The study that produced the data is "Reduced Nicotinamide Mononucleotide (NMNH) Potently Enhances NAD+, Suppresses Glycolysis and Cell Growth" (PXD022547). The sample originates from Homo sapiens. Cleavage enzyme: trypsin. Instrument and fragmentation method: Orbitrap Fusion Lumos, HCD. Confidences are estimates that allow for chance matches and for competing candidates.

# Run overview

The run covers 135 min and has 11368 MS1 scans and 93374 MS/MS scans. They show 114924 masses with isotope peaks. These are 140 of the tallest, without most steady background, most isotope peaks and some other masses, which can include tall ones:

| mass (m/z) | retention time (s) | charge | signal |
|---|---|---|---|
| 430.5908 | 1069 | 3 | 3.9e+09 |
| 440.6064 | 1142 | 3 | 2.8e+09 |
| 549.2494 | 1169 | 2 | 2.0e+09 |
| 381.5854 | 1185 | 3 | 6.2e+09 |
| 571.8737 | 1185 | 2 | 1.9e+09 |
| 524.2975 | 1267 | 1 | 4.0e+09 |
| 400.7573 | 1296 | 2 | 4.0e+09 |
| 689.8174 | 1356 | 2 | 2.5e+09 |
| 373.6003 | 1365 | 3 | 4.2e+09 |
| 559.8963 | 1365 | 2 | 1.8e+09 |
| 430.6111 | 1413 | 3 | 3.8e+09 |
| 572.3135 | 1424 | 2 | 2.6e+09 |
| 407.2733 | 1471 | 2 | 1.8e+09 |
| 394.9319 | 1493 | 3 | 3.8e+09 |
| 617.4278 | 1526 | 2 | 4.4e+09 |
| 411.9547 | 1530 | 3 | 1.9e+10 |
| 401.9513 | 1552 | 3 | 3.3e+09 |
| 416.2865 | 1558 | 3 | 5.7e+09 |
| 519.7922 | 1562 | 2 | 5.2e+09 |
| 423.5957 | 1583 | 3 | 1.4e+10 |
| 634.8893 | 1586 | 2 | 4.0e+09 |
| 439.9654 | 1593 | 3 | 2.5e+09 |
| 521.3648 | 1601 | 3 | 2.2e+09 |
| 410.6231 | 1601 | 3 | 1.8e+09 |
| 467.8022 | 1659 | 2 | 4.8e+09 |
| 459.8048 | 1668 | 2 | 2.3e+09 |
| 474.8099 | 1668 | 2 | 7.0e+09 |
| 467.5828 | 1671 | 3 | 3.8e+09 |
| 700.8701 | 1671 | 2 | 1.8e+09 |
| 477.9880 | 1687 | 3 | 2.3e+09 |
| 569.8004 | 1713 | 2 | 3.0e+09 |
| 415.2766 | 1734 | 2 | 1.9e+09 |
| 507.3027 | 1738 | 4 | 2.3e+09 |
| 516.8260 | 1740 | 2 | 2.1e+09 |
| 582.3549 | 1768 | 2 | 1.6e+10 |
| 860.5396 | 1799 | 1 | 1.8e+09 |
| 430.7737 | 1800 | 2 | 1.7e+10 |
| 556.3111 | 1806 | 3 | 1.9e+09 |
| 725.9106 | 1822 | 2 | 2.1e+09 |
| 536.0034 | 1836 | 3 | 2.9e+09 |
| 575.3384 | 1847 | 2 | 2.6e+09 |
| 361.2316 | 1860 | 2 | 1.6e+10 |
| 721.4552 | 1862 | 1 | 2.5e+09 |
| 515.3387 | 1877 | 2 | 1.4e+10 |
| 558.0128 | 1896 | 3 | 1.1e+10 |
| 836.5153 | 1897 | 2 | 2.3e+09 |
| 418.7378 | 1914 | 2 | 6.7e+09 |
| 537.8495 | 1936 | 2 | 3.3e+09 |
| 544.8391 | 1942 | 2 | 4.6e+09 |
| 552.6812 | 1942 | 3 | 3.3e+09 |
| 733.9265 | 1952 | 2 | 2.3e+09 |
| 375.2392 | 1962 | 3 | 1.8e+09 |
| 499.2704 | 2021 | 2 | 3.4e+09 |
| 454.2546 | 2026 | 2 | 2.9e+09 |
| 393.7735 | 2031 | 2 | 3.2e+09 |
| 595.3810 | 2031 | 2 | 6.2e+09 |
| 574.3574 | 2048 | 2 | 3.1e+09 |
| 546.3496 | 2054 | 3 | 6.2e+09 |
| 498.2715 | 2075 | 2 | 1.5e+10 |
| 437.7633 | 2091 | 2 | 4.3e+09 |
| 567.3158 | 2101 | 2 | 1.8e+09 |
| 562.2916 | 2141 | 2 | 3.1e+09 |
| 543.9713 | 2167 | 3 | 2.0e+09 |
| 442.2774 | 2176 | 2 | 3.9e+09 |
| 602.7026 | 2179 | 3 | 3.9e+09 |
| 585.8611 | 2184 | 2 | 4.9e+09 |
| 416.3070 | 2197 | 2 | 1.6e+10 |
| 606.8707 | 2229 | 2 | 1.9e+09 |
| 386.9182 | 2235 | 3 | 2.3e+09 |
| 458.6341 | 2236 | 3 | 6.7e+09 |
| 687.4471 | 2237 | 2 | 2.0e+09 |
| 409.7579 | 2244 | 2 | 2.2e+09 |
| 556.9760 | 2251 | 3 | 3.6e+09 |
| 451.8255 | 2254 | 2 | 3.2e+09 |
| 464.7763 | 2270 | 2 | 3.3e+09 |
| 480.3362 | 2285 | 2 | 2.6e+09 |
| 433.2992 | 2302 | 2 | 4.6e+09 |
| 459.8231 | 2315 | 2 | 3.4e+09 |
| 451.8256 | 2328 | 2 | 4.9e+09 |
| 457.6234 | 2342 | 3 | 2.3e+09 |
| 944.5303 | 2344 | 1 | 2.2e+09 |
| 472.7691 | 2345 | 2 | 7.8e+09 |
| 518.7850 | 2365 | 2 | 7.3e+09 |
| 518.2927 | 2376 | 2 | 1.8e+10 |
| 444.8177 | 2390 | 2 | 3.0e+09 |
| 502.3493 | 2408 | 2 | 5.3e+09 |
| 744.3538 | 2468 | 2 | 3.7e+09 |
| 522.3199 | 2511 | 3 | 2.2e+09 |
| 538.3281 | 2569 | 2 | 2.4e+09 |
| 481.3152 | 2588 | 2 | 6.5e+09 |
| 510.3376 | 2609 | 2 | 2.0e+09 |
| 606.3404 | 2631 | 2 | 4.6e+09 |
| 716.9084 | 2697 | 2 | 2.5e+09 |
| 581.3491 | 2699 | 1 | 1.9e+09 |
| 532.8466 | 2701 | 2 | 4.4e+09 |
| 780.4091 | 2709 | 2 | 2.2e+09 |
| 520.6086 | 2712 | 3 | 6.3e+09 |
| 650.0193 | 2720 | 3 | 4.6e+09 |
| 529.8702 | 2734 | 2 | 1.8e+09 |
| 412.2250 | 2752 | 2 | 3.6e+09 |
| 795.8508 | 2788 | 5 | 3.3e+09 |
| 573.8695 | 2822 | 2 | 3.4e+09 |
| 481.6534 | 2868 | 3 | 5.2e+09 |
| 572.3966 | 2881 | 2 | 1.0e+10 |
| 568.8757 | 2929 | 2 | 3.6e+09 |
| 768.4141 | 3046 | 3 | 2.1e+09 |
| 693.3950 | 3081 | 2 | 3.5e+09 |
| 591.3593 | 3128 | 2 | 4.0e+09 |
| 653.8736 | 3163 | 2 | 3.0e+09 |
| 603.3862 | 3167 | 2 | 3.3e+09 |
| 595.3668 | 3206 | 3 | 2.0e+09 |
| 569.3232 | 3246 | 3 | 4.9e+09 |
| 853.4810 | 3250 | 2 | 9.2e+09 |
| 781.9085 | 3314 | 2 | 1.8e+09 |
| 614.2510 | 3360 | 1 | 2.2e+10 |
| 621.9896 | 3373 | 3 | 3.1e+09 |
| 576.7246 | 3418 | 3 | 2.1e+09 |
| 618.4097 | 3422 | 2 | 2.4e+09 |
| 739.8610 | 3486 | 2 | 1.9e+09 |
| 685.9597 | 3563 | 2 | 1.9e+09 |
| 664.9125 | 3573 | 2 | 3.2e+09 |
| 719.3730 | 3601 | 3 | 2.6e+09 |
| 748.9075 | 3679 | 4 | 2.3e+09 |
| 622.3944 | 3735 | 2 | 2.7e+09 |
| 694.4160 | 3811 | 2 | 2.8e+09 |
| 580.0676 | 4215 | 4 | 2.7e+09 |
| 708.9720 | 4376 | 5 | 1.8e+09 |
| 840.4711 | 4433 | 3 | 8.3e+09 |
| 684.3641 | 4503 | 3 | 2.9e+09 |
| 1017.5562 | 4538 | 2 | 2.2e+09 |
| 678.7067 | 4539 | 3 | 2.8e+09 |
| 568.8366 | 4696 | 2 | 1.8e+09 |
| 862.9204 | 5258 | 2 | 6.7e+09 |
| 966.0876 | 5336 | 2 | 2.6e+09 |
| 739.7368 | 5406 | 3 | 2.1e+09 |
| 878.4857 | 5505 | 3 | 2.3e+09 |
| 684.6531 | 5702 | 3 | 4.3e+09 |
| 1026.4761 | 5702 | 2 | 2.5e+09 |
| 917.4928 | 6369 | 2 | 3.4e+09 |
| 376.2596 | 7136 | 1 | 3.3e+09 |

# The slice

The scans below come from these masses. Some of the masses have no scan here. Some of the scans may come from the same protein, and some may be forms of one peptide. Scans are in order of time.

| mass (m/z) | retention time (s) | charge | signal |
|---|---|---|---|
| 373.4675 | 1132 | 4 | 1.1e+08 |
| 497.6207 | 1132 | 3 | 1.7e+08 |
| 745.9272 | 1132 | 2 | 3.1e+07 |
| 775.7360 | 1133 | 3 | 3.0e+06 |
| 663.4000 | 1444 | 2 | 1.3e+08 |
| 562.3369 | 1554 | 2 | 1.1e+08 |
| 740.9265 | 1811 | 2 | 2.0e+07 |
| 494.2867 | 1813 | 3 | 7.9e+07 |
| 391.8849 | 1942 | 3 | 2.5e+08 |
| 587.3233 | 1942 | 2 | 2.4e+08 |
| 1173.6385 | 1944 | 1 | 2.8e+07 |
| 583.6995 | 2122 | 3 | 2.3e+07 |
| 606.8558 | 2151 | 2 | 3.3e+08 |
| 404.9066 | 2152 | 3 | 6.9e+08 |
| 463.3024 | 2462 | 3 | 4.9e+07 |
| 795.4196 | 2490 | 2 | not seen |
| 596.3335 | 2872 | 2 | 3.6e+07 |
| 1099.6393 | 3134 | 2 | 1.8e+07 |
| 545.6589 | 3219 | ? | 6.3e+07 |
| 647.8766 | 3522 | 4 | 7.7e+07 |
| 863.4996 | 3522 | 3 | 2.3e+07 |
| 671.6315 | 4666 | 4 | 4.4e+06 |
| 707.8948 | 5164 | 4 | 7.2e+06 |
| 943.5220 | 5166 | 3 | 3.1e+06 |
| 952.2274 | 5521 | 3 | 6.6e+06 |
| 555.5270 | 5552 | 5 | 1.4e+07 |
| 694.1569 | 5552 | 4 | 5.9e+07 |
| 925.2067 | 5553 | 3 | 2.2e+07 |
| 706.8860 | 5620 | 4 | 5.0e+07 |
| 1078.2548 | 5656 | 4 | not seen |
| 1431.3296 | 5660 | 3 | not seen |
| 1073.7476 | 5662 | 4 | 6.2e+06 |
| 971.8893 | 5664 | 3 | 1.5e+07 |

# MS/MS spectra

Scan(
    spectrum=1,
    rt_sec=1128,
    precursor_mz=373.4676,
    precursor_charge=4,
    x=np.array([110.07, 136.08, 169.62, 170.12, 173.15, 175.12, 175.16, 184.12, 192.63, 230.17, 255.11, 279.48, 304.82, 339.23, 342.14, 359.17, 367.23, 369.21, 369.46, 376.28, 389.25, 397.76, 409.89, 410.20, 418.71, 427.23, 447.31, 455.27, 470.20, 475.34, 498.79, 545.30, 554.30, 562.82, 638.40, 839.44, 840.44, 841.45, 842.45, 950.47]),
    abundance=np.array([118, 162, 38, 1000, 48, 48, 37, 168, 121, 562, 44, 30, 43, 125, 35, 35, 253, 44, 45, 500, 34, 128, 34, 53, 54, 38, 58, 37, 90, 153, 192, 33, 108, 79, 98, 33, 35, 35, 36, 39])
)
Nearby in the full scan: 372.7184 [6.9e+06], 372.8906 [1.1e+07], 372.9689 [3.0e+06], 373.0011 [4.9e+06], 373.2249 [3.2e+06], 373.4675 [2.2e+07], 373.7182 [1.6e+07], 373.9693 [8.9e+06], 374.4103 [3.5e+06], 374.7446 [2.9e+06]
Interpreted peaks: 376.28: y1, 475.34: y2, 638.40: y3, 397.76: y4 2+, 455.27: y5 2+, 498.79: y6 2+, 562.82: y7 2+, 367.23: b1, 184.12: b1 2+, 427.23: b5 2+, 389.25: y4-NH3 2+, 554.30: y7-NH3 2+, 418.71: b5-NH3 2+, 339.23: a1, 369.21: precursor-NH3 4+, 359.17: int SDR, 110.07: H immonium, 136.08: Y immonium, 230.17: cleaved tag, 369.46: precursor-NH3 4+ M+1
Match: (+229.16)-HQSDRYVK(+229.16)
Probability correct: 0.99

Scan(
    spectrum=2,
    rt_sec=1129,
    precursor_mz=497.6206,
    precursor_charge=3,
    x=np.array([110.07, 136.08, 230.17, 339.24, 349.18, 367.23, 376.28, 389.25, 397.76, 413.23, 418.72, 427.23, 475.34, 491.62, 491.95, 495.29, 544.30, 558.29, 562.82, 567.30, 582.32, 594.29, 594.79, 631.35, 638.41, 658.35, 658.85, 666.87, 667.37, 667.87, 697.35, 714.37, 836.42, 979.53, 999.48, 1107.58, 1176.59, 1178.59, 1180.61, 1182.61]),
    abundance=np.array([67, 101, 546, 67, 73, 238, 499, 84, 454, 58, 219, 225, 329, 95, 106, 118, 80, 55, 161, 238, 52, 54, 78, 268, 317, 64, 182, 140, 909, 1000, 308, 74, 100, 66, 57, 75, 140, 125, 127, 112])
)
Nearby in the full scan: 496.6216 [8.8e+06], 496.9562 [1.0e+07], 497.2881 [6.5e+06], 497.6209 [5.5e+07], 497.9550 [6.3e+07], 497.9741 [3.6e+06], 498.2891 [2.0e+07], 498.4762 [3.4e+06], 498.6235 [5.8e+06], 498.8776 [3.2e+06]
The same neutral mass as scan 1, at another charge and at about the same time. The peaks in common include scan 1's b1, b5 2+, y1, y2, y3, y4 2+ and y7 2+.
Interpreted peaks: 376.28: y1, 475.34: y2, 638.41: y3, 397.76: y4 2+, 562.82: y7 2+, 367.23: b1, 495.29: b2, 582.32: b3, 697.35: b4, 349.18: b4 2+, 427.23: b5 2+, 558.29: b7 2+, 389.25: y4-NH3 2+, 836.42: b5-NH3, 418.72: b5-NH3 2+, 999.48: b6-NH3, 339.24: a1, 491.62: precursor-H2O 3+, 491.95: precursor-NH3 3+, 110.07: H immonium, 136.08: Y immonium, 230.17: cleaved tag
Match: (+229.16)-HQSDRYVK(+229.16)
Probability correct: 0.99

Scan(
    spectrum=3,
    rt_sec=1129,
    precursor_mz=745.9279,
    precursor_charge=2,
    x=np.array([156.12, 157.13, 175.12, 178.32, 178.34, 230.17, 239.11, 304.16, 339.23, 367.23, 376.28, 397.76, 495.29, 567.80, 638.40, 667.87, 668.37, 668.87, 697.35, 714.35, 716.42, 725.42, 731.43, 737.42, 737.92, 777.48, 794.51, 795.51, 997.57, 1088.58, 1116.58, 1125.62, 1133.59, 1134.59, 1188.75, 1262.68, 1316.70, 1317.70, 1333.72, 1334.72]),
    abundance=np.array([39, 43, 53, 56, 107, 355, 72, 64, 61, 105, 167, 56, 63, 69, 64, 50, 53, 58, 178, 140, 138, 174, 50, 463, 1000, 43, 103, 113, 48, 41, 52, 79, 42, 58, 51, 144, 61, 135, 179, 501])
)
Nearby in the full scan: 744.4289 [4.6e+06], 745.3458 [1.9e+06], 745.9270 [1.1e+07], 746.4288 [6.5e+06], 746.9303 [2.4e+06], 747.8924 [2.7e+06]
The same neutral mass as scan 1, at another charge and at about the same time. Shared peaks include that scan's b1, y1, y3 and y4 2+.
Interpreted peaks: 376.28: y1, 638.40: y3, 794.51: y4, 397.76: y4 2+, 367.23: b1, 495.29: b2, 697.35: b4, 777.48: y4-NH3, 339.23: a1, 230.17: cleaved tag
Match: (+229.16)-HQSDRYVK(+229.16)
Probability correct: 0.99

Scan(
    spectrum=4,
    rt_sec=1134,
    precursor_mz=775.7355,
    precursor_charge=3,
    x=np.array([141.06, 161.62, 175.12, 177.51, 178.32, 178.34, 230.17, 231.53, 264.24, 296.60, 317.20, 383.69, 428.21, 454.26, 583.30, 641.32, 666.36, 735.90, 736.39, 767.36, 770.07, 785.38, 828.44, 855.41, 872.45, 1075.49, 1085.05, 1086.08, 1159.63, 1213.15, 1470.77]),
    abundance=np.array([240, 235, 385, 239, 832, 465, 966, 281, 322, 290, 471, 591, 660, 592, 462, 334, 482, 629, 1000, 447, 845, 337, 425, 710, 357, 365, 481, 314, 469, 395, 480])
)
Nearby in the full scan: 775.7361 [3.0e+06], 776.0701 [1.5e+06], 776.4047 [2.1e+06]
Interpreted peaks: 175.12: y1, 1470.77: y13, 735.90: y13 2+, 828.44: y15 2+, 317.20: b1, 454.26: b2, 583.30: b3, 855.41: b6, 428.21: b6 2+, 641.32: b12 2+, 767.36: b5-NH3, 383.69: b5-H2O 2+, 770.07: precursor-NH3 3+, 230.17: cleaved tag, 736.39: y13 2+ M+1
Match: (+229.16)-SHESNAPGSAGGQASEK(+229.16)PR
Probability correct: 0.90

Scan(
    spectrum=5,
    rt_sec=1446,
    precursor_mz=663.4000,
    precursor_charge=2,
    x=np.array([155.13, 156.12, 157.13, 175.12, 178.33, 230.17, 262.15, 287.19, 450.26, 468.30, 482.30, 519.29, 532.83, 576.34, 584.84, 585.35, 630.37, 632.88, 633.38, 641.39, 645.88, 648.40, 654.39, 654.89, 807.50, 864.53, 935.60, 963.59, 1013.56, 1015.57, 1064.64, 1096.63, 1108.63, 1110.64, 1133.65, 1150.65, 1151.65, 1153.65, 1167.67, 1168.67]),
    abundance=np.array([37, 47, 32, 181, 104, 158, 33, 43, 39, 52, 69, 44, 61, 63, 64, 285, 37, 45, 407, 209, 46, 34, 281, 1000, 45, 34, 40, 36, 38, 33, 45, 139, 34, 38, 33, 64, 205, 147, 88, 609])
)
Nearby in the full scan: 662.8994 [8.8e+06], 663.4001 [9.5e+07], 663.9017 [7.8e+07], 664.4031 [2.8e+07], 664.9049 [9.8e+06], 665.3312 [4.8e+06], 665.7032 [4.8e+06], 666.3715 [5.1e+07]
Interpreted peaks: 175.12: y1, 262.15: y2, 519.29: y5, 287.19: b1, 450.26: b2, 807.50: b3, 864.53: b4, 963.59: b5, 482.30: b5 2+, 1064.64: b6, 532.83: b6 2+, 576.34: b7 2+, 1133.65: b7-H2O, 935.60: a5, 654.39: precursor-H2O 2+, 654.89: precursor-NH3 2+, 230.17: cleaved tag
Match: (+229.16)-GYK(+229.16)GVTSR
Probability correct: 0.99

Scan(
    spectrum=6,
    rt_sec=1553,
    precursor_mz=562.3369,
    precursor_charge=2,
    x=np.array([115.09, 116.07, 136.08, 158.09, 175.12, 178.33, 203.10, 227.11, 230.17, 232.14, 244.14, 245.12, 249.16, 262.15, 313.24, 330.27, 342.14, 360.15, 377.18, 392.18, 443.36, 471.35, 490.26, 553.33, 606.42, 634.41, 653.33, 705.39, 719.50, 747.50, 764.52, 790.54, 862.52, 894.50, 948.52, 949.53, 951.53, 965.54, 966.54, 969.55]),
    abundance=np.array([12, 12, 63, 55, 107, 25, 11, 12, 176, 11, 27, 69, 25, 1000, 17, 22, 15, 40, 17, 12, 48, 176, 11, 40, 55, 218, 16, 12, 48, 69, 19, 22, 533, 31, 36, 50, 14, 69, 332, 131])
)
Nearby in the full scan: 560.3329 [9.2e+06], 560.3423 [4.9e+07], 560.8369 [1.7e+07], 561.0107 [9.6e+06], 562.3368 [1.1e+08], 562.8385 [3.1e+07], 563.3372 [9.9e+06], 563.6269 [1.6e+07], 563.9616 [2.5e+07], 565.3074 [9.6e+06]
Interpreted peaks: 175.12: y1, 262.15: y2, 377.18: y3, 490.26: y4, 653.33: y5, 471.35: b2, 634.41: b3, 747.50: b4, 862.52: b5, 158.09: y1-NH3, 244.14: y2-H2O, 245.12: y2-NH3, 360.15: y3-NH3, 330.27: a1, 443.36: a2, 606.42: a3, 719.50: a4, 553.33: precursor-H2O 2+, 392.18: int YID, 136.08: Y immonium, 230.17: cleaved tag
Match: K(+229.16)LYIDSR
Probability correct: 0.70
Not ruled out: anything else - 0.30

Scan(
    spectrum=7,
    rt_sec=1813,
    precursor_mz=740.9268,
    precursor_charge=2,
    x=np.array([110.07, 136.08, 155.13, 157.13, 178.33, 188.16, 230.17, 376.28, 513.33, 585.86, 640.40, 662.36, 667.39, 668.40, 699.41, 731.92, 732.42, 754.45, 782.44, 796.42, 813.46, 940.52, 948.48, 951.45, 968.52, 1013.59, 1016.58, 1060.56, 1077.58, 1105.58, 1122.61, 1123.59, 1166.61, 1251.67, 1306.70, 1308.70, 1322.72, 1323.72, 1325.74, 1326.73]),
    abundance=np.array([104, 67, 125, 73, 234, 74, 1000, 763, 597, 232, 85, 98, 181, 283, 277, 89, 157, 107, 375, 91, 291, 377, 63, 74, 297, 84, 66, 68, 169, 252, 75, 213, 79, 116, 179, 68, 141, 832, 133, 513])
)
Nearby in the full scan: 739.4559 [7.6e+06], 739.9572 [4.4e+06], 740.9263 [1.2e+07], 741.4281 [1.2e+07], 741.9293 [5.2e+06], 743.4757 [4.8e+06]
Interpreted peaks: 376.28: y1, 513.33: y2, 699.41: y3, 813.46: y4, 585.86: y5 2+, 667.39: y6 2+, 668.40: b3, 782.44: b4, 968.52: b5, 1105.58: b6, 796.42: y4-NH3, 640.40: a3, 754.45: a4, 940.52: a5, 1077.58: a6, 731.92: precursor-H2O 2+, 732.42: precursor-NH3 2+, 110.07: H immonium, 136.08: Y immonium, 230.17: cleaved tag
Match: FYK(+229.16)NWHK(+229.16)
Probability correct: 0.99

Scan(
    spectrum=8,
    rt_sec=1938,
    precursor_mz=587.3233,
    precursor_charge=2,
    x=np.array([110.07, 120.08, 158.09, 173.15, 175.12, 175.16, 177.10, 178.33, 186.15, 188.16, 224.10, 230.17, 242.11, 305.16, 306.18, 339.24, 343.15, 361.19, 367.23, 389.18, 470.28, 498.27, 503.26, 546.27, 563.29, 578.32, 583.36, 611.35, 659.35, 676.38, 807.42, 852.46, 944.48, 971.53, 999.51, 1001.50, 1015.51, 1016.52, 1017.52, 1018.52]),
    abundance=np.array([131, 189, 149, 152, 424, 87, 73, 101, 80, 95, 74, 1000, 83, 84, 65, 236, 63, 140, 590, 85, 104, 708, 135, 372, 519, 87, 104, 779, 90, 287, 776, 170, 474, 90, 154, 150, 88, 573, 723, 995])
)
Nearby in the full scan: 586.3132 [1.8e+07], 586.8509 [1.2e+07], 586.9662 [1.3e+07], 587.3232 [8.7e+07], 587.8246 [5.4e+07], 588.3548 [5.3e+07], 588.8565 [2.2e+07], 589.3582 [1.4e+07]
Interpreted peaks: 175.12: y1, 563.29: y5, 676.38: y6, 807.42: y7, 367.23: b1, 498.27: b2, 611.35: b3, 852.46: b6, 158.09: y1-NH3, 305.16: y2-NH3, 546.27: y5-NH3, 659.35: y6-NH3, 339.24: a1, 470.28: a2, 583.36: a3, 578.32: precursor-H2O 2+, 224.10: int PSG-H2O, 242.11: int PSG, 389.18: int PSGF, 110.07: H immonium, 120.08: F immonium, 230.17: cleaved tag
Match: (+229.16)-HMLPSGFR
Probability correct: 0.99

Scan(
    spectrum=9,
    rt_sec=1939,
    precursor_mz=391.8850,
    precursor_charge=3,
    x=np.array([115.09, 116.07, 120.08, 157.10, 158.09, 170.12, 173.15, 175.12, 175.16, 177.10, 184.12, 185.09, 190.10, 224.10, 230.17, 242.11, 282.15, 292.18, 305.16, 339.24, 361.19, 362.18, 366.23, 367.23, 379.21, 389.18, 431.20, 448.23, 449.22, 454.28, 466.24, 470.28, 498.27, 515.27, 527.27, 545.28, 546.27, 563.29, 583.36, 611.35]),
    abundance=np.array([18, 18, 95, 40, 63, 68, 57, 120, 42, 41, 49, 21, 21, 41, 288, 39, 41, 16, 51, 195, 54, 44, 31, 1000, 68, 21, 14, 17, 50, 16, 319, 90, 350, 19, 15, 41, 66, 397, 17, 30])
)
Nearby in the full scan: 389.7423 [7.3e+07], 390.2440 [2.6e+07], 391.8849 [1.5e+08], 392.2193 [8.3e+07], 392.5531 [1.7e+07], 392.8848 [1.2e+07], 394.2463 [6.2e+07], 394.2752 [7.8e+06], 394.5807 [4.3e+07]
The same neutral mass as scan 8, in a different charge state and at about the same time. Shared peaks include that scan's b1, b2, b3, y1 and y5.
Interpreted peaks: 175.12: y1, 379.21: y3, 466.24: y4, 563.29: y5, 282.15: y5 2+, 367.23: b1, 184.12: b1 2+, 498.27: b2, 611.35: b3, 158.09: y1-NH3, 305.16: y2-NH3, 362.18: y3-NH3, 448.23: y4-H2O, 449.22: y4-NH3, 545.28: y5-H2O, 546.27: y5-NH3, 339.24: a1, 470.28: a2, 583.36: a3, 157.10: int PS-CO, 185.09: int PS, 224.10: int PSG-H2O, 242.11: int PSG, 389.18: int PSGF, 120.08: F immonium, 230.17: cleaved tag
Match: (+229.16)-HMLPSGFR
Probability correct: 0.99

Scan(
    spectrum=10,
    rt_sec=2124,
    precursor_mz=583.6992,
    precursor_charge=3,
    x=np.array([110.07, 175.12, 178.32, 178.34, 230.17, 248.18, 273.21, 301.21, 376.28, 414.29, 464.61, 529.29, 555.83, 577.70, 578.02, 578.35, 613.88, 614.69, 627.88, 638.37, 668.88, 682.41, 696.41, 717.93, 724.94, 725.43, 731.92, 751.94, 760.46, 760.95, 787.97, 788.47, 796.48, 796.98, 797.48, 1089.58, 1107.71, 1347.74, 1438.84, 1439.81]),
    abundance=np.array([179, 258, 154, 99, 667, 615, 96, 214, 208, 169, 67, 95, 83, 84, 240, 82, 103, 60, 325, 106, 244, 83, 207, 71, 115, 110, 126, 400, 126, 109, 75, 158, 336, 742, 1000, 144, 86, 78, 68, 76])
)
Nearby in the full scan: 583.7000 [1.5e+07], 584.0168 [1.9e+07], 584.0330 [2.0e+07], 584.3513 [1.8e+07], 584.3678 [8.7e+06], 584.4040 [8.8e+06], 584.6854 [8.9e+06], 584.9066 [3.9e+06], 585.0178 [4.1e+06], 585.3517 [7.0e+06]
Interpreted peaks: 376.28: y1, 1107.71: y6, 724.94: y9 2+, 301.21: b1, 529.29: b3, 273.21: a1, 577.70: precursor-H2O 3+, 578.02: precursor-NH3 3+, 230.17: cleaved tag
Match: (+229.16)-ANNLSSLSK(+229.16)K(+229.16)
Probability correct: 0.90

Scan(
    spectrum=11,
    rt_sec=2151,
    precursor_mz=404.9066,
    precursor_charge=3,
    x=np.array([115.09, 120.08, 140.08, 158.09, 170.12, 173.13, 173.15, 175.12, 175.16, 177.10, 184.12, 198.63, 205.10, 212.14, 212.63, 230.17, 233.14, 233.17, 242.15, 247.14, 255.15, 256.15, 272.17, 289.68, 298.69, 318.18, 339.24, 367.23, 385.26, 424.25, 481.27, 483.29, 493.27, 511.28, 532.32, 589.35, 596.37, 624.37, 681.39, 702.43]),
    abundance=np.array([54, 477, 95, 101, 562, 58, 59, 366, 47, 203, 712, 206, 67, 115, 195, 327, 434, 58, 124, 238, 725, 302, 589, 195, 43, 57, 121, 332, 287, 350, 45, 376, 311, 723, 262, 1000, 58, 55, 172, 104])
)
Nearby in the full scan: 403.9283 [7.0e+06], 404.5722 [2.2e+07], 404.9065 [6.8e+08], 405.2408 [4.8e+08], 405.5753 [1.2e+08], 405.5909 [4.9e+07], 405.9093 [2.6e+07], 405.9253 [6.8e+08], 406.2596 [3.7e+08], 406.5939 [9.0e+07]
Interpreted peaks: 175.12: y1, 272.17: y2, 385.26: y3, 532.32: y4, 589.35: y5, 702.43: y6, 367.23: b1, 184.12: b1 2+, 424.25: b2, 212.63: b2 2+, 511.28: b3, 256.15: b3 2+, 624.37: b4, 681.39: b5, 158.09: y1-NH3, 255.15: y2-NH3, 493.27: b3-H2O, 247.14: b3-H2O 2+, 339.24: a1, 483.29: a3, 596.37: a4, 177.10: int GF-CO, 205.10: int GF, 318.18: int LGF, 120.08: F immonium, 230.17: cleaved tag
Match: (+229.16)-HGSLGFLPR
Probability correct: 0.99

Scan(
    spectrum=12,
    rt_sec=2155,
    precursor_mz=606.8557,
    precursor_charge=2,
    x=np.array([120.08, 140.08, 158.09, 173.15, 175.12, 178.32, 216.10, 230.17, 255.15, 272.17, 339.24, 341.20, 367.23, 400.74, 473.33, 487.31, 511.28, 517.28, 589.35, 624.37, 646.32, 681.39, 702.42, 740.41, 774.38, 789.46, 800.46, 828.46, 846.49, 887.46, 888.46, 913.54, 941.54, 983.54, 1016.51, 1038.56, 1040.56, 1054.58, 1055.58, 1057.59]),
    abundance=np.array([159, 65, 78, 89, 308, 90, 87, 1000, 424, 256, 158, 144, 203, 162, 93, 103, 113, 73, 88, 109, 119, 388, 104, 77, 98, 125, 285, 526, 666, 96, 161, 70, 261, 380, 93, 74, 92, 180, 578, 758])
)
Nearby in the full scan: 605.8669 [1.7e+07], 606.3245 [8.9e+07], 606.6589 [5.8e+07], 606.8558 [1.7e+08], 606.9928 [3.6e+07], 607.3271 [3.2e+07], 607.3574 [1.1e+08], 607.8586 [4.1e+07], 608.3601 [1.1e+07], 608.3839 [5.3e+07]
The same neutral mass as scan 11, at another charge and at about the same time. The peaks in common include scan 11's b1, b3, b4, b5, y1, y2 and y5.
Interpreted peaks: 175.12: y1, 272.17: y2, 589.35: y5, 789.46: y7, 846.49: y8, 367.23: b1, 511.28: b3, 624.37: b4, 681.39: b5, 341.20: b5 2+, 828.46: b6, 941.54: b7, 158.09: y1-NH3, 255.15: y2-NH3, 339.24: a1, 800.46: a6, 120.08: F immonium, 230.17: cleaved tag
Match: (+229.16)-HGSLGFLPR
Probability correct: 0.99

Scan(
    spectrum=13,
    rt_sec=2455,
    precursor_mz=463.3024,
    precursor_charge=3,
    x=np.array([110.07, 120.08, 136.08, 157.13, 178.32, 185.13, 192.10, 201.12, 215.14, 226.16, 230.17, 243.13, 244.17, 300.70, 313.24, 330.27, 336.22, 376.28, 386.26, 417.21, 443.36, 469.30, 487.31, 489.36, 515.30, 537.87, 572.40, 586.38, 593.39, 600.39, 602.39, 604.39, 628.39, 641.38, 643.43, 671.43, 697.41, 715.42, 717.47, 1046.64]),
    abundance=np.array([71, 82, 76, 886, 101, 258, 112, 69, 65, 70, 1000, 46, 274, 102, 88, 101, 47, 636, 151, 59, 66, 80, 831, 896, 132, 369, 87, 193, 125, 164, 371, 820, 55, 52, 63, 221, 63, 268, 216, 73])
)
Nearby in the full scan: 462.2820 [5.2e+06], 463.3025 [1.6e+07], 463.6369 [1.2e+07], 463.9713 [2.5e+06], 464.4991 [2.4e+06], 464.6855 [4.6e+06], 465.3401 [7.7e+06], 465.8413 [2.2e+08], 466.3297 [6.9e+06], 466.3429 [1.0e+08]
Interpreted peaks: 376.28: y1, 489.36: y2, 604.39: y3, 717.47: y4, 537.87: y5 2+, 602.39: y6 2+, 185.13: b2, 671.43: b4, 336.22: b4 2+, 586.38: y3-H2O, 593.39: y6-H2O 2+, 157.13: a2, 643.43: a4, 215.14: int LE-CO, 243.13: int LE, 469.30: int EK(+229.16)-H2O, 487.31: int EK(+229.16), 600.39: int LEK(+229.16), 715.42: int EK(+229.16)ID, 230.17: cleaved tag
Match: ALEK(+229.16)IDLK(+229.16)
Probability correct: 0.99

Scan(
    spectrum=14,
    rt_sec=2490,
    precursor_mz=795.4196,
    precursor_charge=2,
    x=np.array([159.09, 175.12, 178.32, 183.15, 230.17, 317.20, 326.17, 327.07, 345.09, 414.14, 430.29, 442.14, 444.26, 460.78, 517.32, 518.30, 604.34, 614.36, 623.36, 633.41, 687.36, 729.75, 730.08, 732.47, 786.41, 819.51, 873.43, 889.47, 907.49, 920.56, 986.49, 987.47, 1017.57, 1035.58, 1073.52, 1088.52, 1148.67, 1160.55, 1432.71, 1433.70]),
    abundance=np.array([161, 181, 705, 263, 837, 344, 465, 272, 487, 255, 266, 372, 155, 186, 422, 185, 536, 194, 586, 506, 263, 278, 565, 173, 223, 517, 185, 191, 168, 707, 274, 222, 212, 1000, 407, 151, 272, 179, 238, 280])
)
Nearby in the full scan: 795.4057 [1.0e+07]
Interpreted peaks: 175.12: y1, 604.34: y6, 1073.52: y10, 1160.55: y11, 317.20: b1, 430.29: b2, 517.32: b3, 614.36: b4, 986.49: b7, 786.41: precursor-H2O 2+, 230.17: cleaved tag
Match: (+229.16)-SLSPQEDALTGSR
Probability correct: 0.99

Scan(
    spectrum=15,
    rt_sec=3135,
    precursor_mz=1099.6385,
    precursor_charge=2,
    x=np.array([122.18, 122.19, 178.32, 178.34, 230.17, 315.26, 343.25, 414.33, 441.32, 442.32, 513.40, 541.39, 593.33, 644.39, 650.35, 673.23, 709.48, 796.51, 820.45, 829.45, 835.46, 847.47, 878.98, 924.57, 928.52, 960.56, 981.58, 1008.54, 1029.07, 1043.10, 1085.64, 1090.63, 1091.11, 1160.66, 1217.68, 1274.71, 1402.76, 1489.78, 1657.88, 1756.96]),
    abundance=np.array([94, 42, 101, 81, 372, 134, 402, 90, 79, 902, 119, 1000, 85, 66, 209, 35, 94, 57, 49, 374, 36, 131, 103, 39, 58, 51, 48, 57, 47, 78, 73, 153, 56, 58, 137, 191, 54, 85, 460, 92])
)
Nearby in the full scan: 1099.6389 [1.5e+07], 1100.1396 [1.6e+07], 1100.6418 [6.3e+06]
Interpreted peaks: no assignments
Match: unknown

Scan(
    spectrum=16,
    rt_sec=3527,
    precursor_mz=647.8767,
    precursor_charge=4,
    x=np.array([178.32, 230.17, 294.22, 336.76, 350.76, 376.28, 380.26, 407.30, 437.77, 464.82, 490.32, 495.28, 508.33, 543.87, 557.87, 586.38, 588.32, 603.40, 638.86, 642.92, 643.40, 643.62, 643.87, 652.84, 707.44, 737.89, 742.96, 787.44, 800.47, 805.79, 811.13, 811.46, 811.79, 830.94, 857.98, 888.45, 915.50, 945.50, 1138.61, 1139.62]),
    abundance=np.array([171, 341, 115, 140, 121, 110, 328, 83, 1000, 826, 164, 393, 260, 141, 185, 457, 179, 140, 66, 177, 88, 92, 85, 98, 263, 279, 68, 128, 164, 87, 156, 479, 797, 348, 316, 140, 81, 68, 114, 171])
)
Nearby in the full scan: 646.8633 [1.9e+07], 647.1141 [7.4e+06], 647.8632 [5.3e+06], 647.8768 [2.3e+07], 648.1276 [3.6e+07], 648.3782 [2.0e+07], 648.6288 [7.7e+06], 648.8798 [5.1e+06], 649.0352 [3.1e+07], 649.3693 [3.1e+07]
Interpreted peaks: 376.28: y1, 490.32: y2, 603.40: y3, 380.26: y4 2+, 437.77: y5 2+, 495.28: y6 2+, 588.32: y8 2+, 652.84: y9 2+, 737.89: y11 2+, 830.94: y13 2+, 888.45: y14 2+, 294.22: b1 2+, 350.76: b2 2+, 407.30: b3 2+, 464.82: b4 2+, 508.33: b5 2+, 557.87: b6 2+, 586.38: b7 2+, 642.92: b8 2+, 707.44: b9 2+, 742.96: b10 2+, 800.47: b11 2+, 857.98: b12 2+, 915.50: b13 2+, 643.62: precursor-NH3 4+, 230.17: cleaved tag, 643.87: precursor-NH3 4+ M+1
Match: (+229.16)-K(+229.16)ILDSVGIEADDDRLNK(+229.16)
Probability correct: 0.99

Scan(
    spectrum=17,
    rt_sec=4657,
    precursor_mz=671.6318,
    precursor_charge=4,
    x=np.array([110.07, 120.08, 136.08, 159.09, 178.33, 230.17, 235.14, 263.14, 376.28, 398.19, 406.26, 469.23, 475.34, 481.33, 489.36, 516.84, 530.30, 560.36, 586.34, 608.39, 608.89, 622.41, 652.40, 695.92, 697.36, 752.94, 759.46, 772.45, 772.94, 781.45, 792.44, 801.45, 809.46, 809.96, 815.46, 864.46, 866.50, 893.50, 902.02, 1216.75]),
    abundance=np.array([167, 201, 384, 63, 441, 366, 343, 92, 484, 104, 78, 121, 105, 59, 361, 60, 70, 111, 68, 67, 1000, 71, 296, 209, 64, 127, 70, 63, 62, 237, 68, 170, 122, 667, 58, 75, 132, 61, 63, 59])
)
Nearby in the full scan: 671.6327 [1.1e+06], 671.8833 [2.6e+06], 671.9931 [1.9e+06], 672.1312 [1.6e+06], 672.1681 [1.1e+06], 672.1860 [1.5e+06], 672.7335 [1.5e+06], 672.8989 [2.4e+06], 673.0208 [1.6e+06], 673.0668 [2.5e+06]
Interpreted peaks: 376.28: y1, 489.36: y2, 481.33: y4 2+, 516.84: y5 2+, 560.36: y6 2+, 1216.75: y7, 608.89: y7 2+, 406.26: y7 3+, 652.40: y8 2+, 695.92: y9 2+, 752.94: y10 2+, 781.45: y11 2+, 809.96: y12 2+, 866.50: y13 2+, 902.02: y14 2+, 263.14: b2, 697.36: b6, 772.45: y11-H2O 2+, 772.94: y11-NH3 2+, 801.45: y12-NH3 2+, 893.50: y14-NH3 2+, 235.14: a2, 136.08: Y immonium, 230.17: cleaved tag
Match: YVASYLLAALGGNSSPSAK(+229.16)DIK(+229.16)
Probability correct: 0.99

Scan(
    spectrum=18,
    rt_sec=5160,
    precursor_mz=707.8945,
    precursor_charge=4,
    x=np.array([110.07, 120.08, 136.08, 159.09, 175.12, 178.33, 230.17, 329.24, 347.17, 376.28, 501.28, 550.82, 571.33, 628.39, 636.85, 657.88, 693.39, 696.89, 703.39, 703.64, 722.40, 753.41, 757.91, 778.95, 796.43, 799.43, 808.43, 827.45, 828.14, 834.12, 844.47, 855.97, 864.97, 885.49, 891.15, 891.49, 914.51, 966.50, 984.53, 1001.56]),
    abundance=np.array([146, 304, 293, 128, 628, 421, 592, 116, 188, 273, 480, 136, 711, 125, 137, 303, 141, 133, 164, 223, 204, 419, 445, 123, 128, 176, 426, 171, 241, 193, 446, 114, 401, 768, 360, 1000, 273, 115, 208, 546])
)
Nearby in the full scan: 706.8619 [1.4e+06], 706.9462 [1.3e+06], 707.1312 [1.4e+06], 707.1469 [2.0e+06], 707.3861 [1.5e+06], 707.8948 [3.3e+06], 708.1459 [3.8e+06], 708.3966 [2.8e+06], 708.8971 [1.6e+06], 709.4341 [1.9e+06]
Interpreted peaks: 175.12: y1, 347.17: y3, 1001.56: y7, 501.28: y7 2+, 550.82: y8 2+, 657.88: y10 2+, 722.40: y11 2+, 778.95: y12 2+, 844.47: y13 2+, 966.50: y15 2+, 753.41: y18 3+, 834.12: y20 3+, 329.24: b1, 628.39: b4, 571.33: b8 2+, 636.85: b9 2+, 693.39: b10 2+, 757.91: b11 2+, 808.43: b12 2+, 864.97: b13 2+, 914.51: b14 2+, 828.14: b18 3+, 885.49: b20 3+, 984.53: y7-NH3, 799.43: b12-H2O 2+, 855.97: b13-H2O 2+, 703.39: precursor-H2O 4+, 703.64: precursor-NH3 4+, 827.45: int PK(+229.16)AEGD, 230.17: cleaved tag
Match: (+229.16)-VLEGLREDMLETLVPK(+229.16)AEGDR
Probability correct: 0.99

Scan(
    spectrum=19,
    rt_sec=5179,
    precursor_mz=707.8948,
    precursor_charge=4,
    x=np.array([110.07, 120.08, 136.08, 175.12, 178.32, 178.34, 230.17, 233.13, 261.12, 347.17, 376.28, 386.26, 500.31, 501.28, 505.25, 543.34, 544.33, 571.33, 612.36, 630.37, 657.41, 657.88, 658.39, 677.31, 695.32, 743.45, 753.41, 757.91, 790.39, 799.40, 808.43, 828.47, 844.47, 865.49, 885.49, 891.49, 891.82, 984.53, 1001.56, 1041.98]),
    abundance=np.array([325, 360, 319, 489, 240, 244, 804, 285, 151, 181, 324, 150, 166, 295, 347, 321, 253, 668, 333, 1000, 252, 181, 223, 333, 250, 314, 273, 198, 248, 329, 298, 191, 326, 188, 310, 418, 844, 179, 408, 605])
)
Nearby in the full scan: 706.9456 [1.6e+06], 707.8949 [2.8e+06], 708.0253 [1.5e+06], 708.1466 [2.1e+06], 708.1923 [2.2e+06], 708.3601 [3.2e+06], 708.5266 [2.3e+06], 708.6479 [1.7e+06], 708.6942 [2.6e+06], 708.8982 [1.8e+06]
The same precursor as scan 18 and at about the same time. The peaks in common include scan 18's b20 3+, y1, y3, y7, y7 2+, y10 2+, y13 2+ and y18 3+.
Interpreted peaks: 175.12: y1, 347.17: y3, 1001.56: y7, 501.28: y7 2+, 657.88: y10 2+, 844.47: y13 2+, 753.41: y18 3+, 571.33: b8 2+, 757.91: b11 2+, 808.43: b12 2+, 885.49: b20 3+, 984.53: y7-NH3, 230.17: cleaved tag
Match: (+229.16)-VLEGLREDMLETLVPK(+229.16)AEGDR
Probability correct: 0.90

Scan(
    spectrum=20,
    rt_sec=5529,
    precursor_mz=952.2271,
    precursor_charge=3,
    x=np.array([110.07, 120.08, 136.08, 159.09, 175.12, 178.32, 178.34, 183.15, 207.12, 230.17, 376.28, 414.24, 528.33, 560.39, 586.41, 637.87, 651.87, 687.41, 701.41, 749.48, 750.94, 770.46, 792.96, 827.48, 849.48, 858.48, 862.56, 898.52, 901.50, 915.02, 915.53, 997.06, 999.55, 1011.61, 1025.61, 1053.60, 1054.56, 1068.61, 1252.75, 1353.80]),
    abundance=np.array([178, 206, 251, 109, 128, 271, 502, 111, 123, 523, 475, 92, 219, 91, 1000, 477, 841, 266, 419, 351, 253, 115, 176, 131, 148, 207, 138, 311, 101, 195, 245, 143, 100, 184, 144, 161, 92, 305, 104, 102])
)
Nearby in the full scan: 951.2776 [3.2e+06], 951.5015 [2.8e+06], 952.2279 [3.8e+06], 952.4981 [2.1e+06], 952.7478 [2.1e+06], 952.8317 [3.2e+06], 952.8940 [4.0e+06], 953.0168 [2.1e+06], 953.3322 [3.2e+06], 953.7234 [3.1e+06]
Interpreted peaks: 376.28: y1, 586.41: y3, 749.48: y4, 862.56: y5, 1025.61: y6, 1252.75: y8, 1353.80: y9, 528.33: b4, 770.46: b6, 827.48: b7, 898.52: b8, 1011.61: b9, 1068.61: b10, 651.87: b12 2+, 701.41: b13 2+, 750.94: b14 2+, 858.48: b16 2+, 915.02: b17 2+, 849.48: b16-H2O 2+, 110.07: H immonium, 136.08: Y immonium, 230.17: cleaved tag, 915.53: b17 2+ M+1
Match: (+229.16)-AAGVLEGALGPHVVTNLYLYPIK(+229.16) selected as M+1
Probability correct: 0.99

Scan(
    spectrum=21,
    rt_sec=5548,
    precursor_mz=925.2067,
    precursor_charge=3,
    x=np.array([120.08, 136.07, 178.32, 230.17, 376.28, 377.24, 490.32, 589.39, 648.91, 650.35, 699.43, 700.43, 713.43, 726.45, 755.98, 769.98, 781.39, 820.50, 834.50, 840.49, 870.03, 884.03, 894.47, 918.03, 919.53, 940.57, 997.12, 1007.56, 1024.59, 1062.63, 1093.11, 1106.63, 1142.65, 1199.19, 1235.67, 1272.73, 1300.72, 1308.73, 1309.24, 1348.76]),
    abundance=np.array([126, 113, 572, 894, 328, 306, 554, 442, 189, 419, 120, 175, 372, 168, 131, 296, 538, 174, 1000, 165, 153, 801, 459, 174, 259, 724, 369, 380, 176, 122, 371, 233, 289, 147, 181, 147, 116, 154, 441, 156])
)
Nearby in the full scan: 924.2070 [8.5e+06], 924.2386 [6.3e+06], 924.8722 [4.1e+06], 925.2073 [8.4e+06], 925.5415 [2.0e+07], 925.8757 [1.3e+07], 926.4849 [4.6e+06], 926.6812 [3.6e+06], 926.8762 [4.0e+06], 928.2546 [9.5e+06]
Interpreted peaks: 376.28: y1, 650.35: y3, 781.39: y4, 894.47: y5, 1007.56: y6, 1106.63: y7, 1235.67: y8, 1348.76: y9, 918.03: y11 2+, 1024.59: y13 2+, 1093.11: y14 2+, 1199.19: y16 2+, 377.24: b1, 490.32: b2, 589.39: b3, 726.45: b4, 840.49: b5, 648.91: b7 2+, 713.43: b8 2+, 769.98: b9 2+, 834.50: b10 2+, 884.03: b11 2+, 940.57: b12 2+, 997.12: b13 2+, 1062.63: b14 2+, 1142.65: b15 2+, 919.53: precursor-NH3 3+, 120.08: F immonium, 230.17: cleaved tag
Match: (+229.16)-FLVHNVK(+229.16)ELEVLLMC(+57.02)NK(+229.16)
Probability correct: 0.99

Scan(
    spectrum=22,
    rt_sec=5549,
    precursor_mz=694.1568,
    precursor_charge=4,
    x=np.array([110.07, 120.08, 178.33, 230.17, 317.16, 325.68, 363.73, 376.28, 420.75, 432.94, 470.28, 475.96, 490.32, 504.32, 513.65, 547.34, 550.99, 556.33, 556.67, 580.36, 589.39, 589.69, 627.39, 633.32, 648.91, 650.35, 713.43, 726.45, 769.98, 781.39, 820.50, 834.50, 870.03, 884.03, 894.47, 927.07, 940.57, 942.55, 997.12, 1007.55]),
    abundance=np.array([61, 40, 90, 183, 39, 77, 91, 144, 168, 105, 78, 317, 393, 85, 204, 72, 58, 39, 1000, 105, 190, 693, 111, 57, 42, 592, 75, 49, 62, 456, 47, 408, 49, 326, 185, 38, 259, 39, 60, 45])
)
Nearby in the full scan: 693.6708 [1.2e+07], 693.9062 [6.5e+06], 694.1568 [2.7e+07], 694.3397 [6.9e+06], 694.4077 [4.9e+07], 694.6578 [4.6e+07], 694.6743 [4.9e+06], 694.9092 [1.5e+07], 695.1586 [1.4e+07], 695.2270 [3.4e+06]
The same neutral mass as scan 21, in a different charge state and at about the same time. Recurring here: that scan's b11 2+, b12 2+, b13 2+, y1, y3, y4, y5 and y6.
Interpreted peaks: 376.28: y1, 650.35: y3, 325.68: y3 2+, 781.39: y4, 894.47: y5, 1007.55: y6, 490.32: b2, 589.39: b3, 726.45: b4, 363.73: b4 2+, 420.75: b5 2+, 470.28: b6 2+, 648.91: b7 2+, 432.94: b7 3+, 713.43: b8 2+, 475.96: b8 3+, 769.98: b9 2+, 513.65: b9 3+, 834.50: b10 2+, 556.67: b10 3+, 884.03: b11 2+, 589.69: b11 3+, 940.57: b12 2+, 627.39: b12 3+, 997.12: b13 2+, 633.32: y3-NH3, 317.16: y3-NH3 2+, 110.07: H immonium, 120.08: F immonium, 230.17: cleaved tag
Match: (+229.16)-FLVHNVK(+229.16)ELEVLLMC(+57.02)NK(+229.16)
Probability correct: 0.99

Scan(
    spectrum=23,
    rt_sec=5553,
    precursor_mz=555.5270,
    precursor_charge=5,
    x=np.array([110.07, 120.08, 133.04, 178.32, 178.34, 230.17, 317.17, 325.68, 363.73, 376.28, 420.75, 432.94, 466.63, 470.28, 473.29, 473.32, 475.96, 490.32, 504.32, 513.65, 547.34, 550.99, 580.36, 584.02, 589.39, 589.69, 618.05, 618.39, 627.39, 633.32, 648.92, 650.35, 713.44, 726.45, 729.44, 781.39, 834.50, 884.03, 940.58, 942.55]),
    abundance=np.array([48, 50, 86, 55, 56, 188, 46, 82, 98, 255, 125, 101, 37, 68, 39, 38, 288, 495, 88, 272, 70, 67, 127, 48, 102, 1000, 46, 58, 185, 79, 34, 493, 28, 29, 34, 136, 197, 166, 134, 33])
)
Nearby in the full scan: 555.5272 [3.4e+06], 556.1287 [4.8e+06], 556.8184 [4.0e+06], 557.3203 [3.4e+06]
The same neutral mass as scan 21, in a different charge state and at about the same time. The peaks in common include scan 21's b7 2+, b8 2+, b10 2+, b11 2+, b12 2+, y1, y3 and y4.
Interpreted peaks: 376.28: y1, 650.35: y3, 325.68: y3 2+, 781.39: y4, 490.32: b2, 589.39: b3, 726.45: b4, 363.73: b4 2+, 420.75: b5 2+, 470.28: b6 2+, 648.92: b7 2+, 432.94: b7 3+, 713.44: b8 2+, 475.96: b8 3+, 513.65: b9 3+, 834.50: b10 2+, 884.03: b11 2+, 589.69: b11 3+, 940.58: b12 2+, 627.39: b12 3+, 473.29: y2-NH3, 633.32: y3-NH3, 317.17: y3-NH3 2+, 729.44: int K(+229.16)ELE, 110.07: H immonium, 120.08: F immonium, 133.04: C(cam) immonium, 230.17: cleaved tag
Match: (+229.16)-FLVHNVK(+229.16)ELEVLLMC(+57.02)NK(+229.16)
Probability correct: 0.99

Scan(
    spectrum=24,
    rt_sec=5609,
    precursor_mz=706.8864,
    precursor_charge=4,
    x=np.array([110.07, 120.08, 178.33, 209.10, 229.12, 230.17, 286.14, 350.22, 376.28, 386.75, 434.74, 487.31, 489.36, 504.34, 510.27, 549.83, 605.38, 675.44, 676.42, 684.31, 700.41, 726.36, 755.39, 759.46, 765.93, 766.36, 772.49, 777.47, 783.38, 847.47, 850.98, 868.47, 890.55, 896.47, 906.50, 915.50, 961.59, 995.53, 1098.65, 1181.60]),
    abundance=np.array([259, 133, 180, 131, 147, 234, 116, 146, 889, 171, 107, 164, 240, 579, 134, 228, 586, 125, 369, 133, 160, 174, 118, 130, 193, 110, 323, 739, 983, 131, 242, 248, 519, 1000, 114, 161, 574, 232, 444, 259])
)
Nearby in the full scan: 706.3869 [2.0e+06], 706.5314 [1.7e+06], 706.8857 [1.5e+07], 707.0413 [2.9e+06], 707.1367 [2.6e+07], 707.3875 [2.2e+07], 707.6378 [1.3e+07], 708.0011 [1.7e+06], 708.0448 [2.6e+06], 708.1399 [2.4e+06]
Interpreted peaks: no assignments
Match: no confident match

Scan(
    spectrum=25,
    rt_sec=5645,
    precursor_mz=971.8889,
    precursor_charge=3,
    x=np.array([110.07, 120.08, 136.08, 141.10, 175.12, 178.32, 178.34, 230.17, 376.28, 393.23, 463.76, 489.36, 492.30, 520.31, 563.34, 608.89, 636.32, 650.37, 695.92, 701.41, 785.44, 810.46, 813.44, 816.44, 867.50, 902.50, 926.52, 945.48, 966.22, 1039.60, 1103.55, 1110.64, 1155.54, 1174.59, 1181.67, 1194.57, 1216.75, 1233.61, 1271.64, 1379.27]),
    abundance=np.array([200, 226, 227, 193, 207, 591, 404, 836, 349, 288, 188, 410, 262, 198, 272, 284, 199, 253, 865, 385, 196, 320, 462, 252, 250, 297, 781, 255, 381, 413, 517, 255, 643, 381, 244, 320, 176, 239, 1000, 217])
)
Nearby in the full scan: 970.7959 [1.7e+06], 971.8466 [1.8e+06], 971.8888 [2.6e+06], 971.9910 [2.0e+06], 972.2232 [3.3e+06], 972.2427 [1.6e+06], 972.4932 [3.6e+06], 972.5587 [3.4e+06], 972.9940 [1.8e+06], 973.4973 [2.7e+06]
Against scan 17, the neutral mass is about 230.15 Da heavier. The peaks in common include scan 17's y1, y2, y7 2+ and y9 2+.
Interpreted peaks: 376.28: y1, 489.36: y2, 608.89: y7 2+, 695.92: y9 2+, 810.46: y12 2+, 393.23: b1, 492.30: b2, 563.34: b3, 650.37: b4, 813.44: b5, 926.52: b6, 1039.60: b7, 1110.64: b8, 1181.67: b9, 785.44: a5, 966.22: precursor-NH3 3+, 136.08: Y immonium, 230.17: cleaved tag
Match: (+229.16)-YVASYLLAALGGN(+0.98)SSPSAK(+229.16)DIK(+229.16)
Probability correct: 0.95

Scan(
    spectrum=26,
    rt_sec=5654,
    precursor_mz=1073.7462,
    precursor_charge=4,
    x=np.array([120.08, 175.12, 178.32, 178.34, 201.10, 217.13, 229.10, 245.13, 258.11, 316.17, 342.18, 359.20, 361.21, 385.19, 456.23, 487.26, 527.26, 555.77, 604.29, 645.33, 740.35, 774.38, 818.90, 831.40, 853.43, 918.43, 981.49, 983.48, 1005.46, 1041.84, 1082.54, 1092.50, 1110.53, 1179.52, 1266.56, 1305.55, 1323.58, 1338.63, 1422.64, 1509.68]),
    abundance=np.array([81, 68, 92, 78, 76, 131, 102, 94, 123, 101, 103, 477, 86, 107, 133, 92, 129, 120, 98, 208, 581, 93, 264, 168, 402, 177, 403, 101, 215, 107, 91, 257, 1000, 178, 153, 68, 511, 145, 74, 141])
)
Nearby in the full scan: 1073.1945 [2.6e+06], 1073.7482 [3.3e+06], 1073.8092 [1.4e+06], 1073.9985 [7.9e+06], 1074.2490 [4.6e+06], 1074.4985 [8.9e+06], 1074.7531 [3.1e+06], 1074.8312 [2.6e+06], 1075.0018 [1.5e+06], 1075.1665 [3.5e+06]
Interpreted peaks: 175.12: y1, 359.20: y3, 487.26: y4, 645.33: y6, 774.38: y7, 831.40: y8, 918.43: y9, 1005.46: y10, 1092.50: y11, 1179.52: y12, 1266.56: y13, 1323.58: y14, 1422.64: y15, 1509.68: y16, 361.21: b1, 740.35: b4, 853.43: b5, 981.49: b6, 1110.53: b7, 1338.63: b9, 245.13: y2-NH3, 1305.55: y14-H2O, 1082.54: a7, 201.10: int PM-CO, 229.10: int PM, 258.11: int QE, 316.17: int PFA, 342.18: int PML, 385.19: int NAAQ, 456.23: int PMLN, 527.26: int PMLNA, 120.08: F immonium
Match: (+229.16)-MYTDIQEPMLNAAQEQFGGNPFASVGSSSSSGEGTQPSR
Probability correct: 0.99

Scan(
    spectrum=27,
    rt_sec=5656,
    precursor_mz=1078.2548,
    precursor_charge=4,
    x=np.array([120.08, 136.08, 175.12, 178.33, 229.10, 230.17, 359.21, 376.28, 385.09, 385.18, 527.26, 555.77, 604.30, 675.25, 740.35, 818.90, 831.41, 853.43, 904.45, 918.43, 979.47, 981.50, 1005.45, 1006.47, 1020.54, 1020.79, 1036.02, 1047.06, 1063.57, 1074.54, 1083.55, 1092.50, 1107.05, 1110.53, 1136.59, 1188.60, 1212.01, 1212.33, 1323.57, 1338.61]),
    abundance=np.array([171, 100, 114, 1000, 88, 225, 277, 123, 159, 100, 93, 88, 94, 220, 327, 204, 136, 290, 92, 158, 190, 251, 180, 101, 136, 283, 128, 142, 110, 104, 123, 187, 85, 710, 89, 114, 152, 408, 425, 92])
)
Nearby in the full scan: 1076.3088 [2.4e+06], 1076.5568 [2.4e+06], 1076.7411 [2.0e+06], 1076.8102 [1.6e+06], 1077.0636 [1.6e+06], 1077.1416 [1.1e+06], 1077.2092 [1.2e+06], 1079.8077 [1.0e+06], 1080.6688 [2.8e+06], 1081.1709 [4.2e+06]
Interpreted peaks: 175.12: y1, 359.21: y3, 831.41: y8, 918.43: y9, 1005.45: y10, 1092.50: y11, 1323.57: y14, 740.35: b4, 853.43: b5, 981.50: b6, 1110.53: b7, 385.18: int NAAQ, 120.08: F immonium, 136.08: Y immonium, 230.17: cleaved tag
Match: (+229.16)-MYTDIQEPM(+15.99)LNAAQEQFGGNPFASVGSSSSSGEGTQPSR selected as M+2
Probability correct: 0.45
Not ruled out: (+229.16)-MYTDIQEPMLNAAQEQFGGNP(+15.99)FASVGSSSSSGEGTQPSR selected as M+2 - 0.35; anything else - 0.20

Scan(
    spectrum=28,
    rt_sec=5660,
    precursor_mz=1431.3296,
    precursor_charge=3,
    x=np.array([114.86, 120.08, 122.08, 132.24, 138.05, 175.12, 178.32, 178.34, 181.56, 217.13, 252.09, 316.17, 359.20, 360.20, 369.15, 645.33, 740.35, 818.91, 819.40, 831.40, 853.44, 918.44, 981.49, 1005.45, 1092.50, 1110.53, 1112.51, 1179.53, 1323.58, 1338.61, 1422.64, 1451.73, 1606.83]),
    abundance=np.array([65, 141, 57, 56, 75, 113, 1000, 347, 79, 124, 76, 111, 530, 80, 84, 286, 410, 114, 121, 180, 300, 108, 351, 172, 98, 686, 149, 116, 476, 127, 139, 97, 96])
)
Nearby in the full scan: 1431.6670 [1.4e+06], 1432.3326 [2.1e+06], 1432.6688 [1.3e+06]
Same neutral mass as scan 26, at another charge and at about the same time. Shared peaks include that scan's y6, y8, y9, y10, y11, y12, y14 and y15.
Interpreted peaks: 175.12: y1, 359.20: y3, 645.33: y6, 831.40: y8, 918.44: y9, 1005.45: y10, 1092.50: y11, 1179.53: y12, 1323.58: y14, 1422.64: y15, 740.35: b4, 853.44: b5, 981.49: b6, 1110.53: b7, 1338.61: b9, 1451.73: b10, 316.17: int PFA, 120.08: F immonium
Match: (+229.16)-MYTDIQEPMLNAAQEQFGGNPFASVGSSSSSGEGTQPSR
Probability correct: 0.90

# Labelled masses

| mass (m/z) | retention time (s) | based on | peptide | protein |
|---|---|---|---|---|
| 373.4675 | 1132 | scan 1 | (+229.16)-HQSDRYVK(+229.16) | RPL32 |
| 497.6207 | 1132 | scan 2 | (+229.16)-HQSDRYVK(+229.16) | RPL32 |
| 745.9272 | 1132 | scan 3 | (+229.16)-HQSDRYVK(+229.16) | RPL32 |
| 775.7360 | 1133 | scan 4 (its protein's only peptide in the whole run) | (+229.16)-SHESNAPGSAGGQASEK(+229.16)PR | MIDEAS (rests on one peptide) |
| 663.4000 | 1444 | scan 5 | (+229.16)-GYK(+229.16)GVTSR | RPL3 |
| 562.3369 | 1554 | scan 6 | K(+229.16)LYIDSR (uncertain) | SEC22B, if the peptide is right |
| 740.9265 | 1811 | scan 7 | FYK(+229.16)NWHK(+229.16) | RPL3 |
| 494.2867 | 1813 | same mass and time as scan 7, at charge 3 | FYK(+229.16)NWHK(+229.16) | RPL3 |
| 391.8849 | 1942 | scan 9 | (+229.16)-HMLPSGFR | RPL32 |
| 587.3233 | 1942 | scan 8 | (+229.16)-HMLPSGFR | RPL32 |
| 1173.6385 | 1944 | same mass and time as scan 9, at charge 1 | (+229.16)-HMLPSGFR | RPL32 |
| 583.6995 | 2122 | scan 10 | (+229.16)-ANNLSSLSK(+229.16)K(+229.16) | SEC22B |
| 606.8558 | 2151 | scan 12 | (+229.16)-HGSLGFLPR | RPL3 |
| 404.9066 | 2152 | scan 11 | (+229.16)-HGSLGFLPR | RPL3 |
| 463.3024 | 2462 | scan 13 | ALEK(+229.16)IDLK(+229.16) | RPL3 |
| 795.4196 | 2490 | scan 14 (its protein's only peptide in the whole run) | (+229.16)-SLSPQEDALTGSR | MOCOS (rests on one peptide) |
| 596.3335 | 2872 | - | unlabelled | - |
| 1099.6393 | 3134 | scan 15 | unlabelled | - |
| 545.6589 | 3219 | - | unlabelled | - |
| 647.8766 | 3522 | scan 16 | (+229.16)-K(+229.16)ILDSVGIEADDDRLNK(+229.16) | RPLP2 |
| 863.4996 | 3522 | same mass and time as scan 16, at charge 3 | (+229.16)-K(+229.16)ILDSVGIEADDDRLNK(+229.16) | RPLP2 |
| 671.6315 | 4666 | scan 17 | YVASYLLAALGGNSSPSAK(+229.16)DIK(+229.16) | RPLP2 |
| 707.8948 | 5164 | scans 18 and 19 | (+229.16)-VLEGLREDMLETLVPK(+229.16)AEGDR | GPKOW |
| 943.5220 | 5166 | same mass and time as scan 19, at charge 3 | (+229.16)-VLEGLREDMLETLVPK(+229.16)AEGDR | GPKOW |
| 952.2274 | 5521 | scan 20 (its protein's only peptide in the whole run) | (+229.16)-AAGVLEGALGPHVVTNLYLYPIK(+229.16) selected as M+1 | MOCOS (rests on one peptide) |
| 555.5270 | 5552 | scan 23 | (+229.16)-FLVHNVK(+229.16)ELEVLLMC(+57.02)NK(+229.16) | RPL32 |
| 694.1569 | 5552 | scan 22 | (+229.16)-FLVHNVK(+229.16)ELEVLLMC(+57.02)NK(+229.16) | RPL32 |
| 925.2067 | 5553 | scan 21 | (+229.16)-FLVHNVK(+229.16)ELEVLLMC(+57.02)NK(+229.16) | RPL32 |
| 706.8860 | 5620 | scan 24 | unlabelled | - |
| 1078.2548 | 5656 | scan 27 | (+229.16)-MYTDIQEPM(+15.99)LNAAQEQFGGNPFASVGSSSSSGEGTQPSR selected as M+2 (site uncertain) | UBQLN2 |
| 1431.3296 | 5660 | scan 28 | (+229.16)-MYTDIQEPMLNAAQEQFGGNPFASVGSSSSSGEGTQPSR | UBQLN2 |
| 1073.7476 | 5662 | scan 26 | (+229.16)-MYTDIQEPMLNAAQEQFGGNPFASVGSSSSSGEGTQPSR | UBQLN2 |
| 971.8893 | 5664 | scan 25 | (+229.16)-YVASYLLAALGGN(+0.98)SSPSAK(+229.16)DIK(+229.16) | RPLP2 |

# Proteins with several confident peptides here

- Scans 1, 2, 3, 8, 9, 21, 22 and 23: 3 peptides of Large ribosomal subunit protein eL32 (RPL32, P62910). These scans cover residues 23-30, 68-75 and 77-93 of its 135 residues.
- Scans 5, 7, 11, 12 and 13: 4 peptides of Large ribosomal subunit protein uL3 (RPL3, P39023). These scans cover residues 11-19, 118-124, 227-234 and 359-366 of its 403 residues.
- Scans 14 and 20: 2 peptides of Molybdenum cofactor sulfurase (MOCOS, Q96EN8). These scans cover residues 528-540 and 571-593 of its 888 residues.
- Scans 16, 17 and 25: 2 peptides of Large ribosomal subunit protein P2 (RPLP2, P05387). These scans cover residues 3-41 of its 115 residues.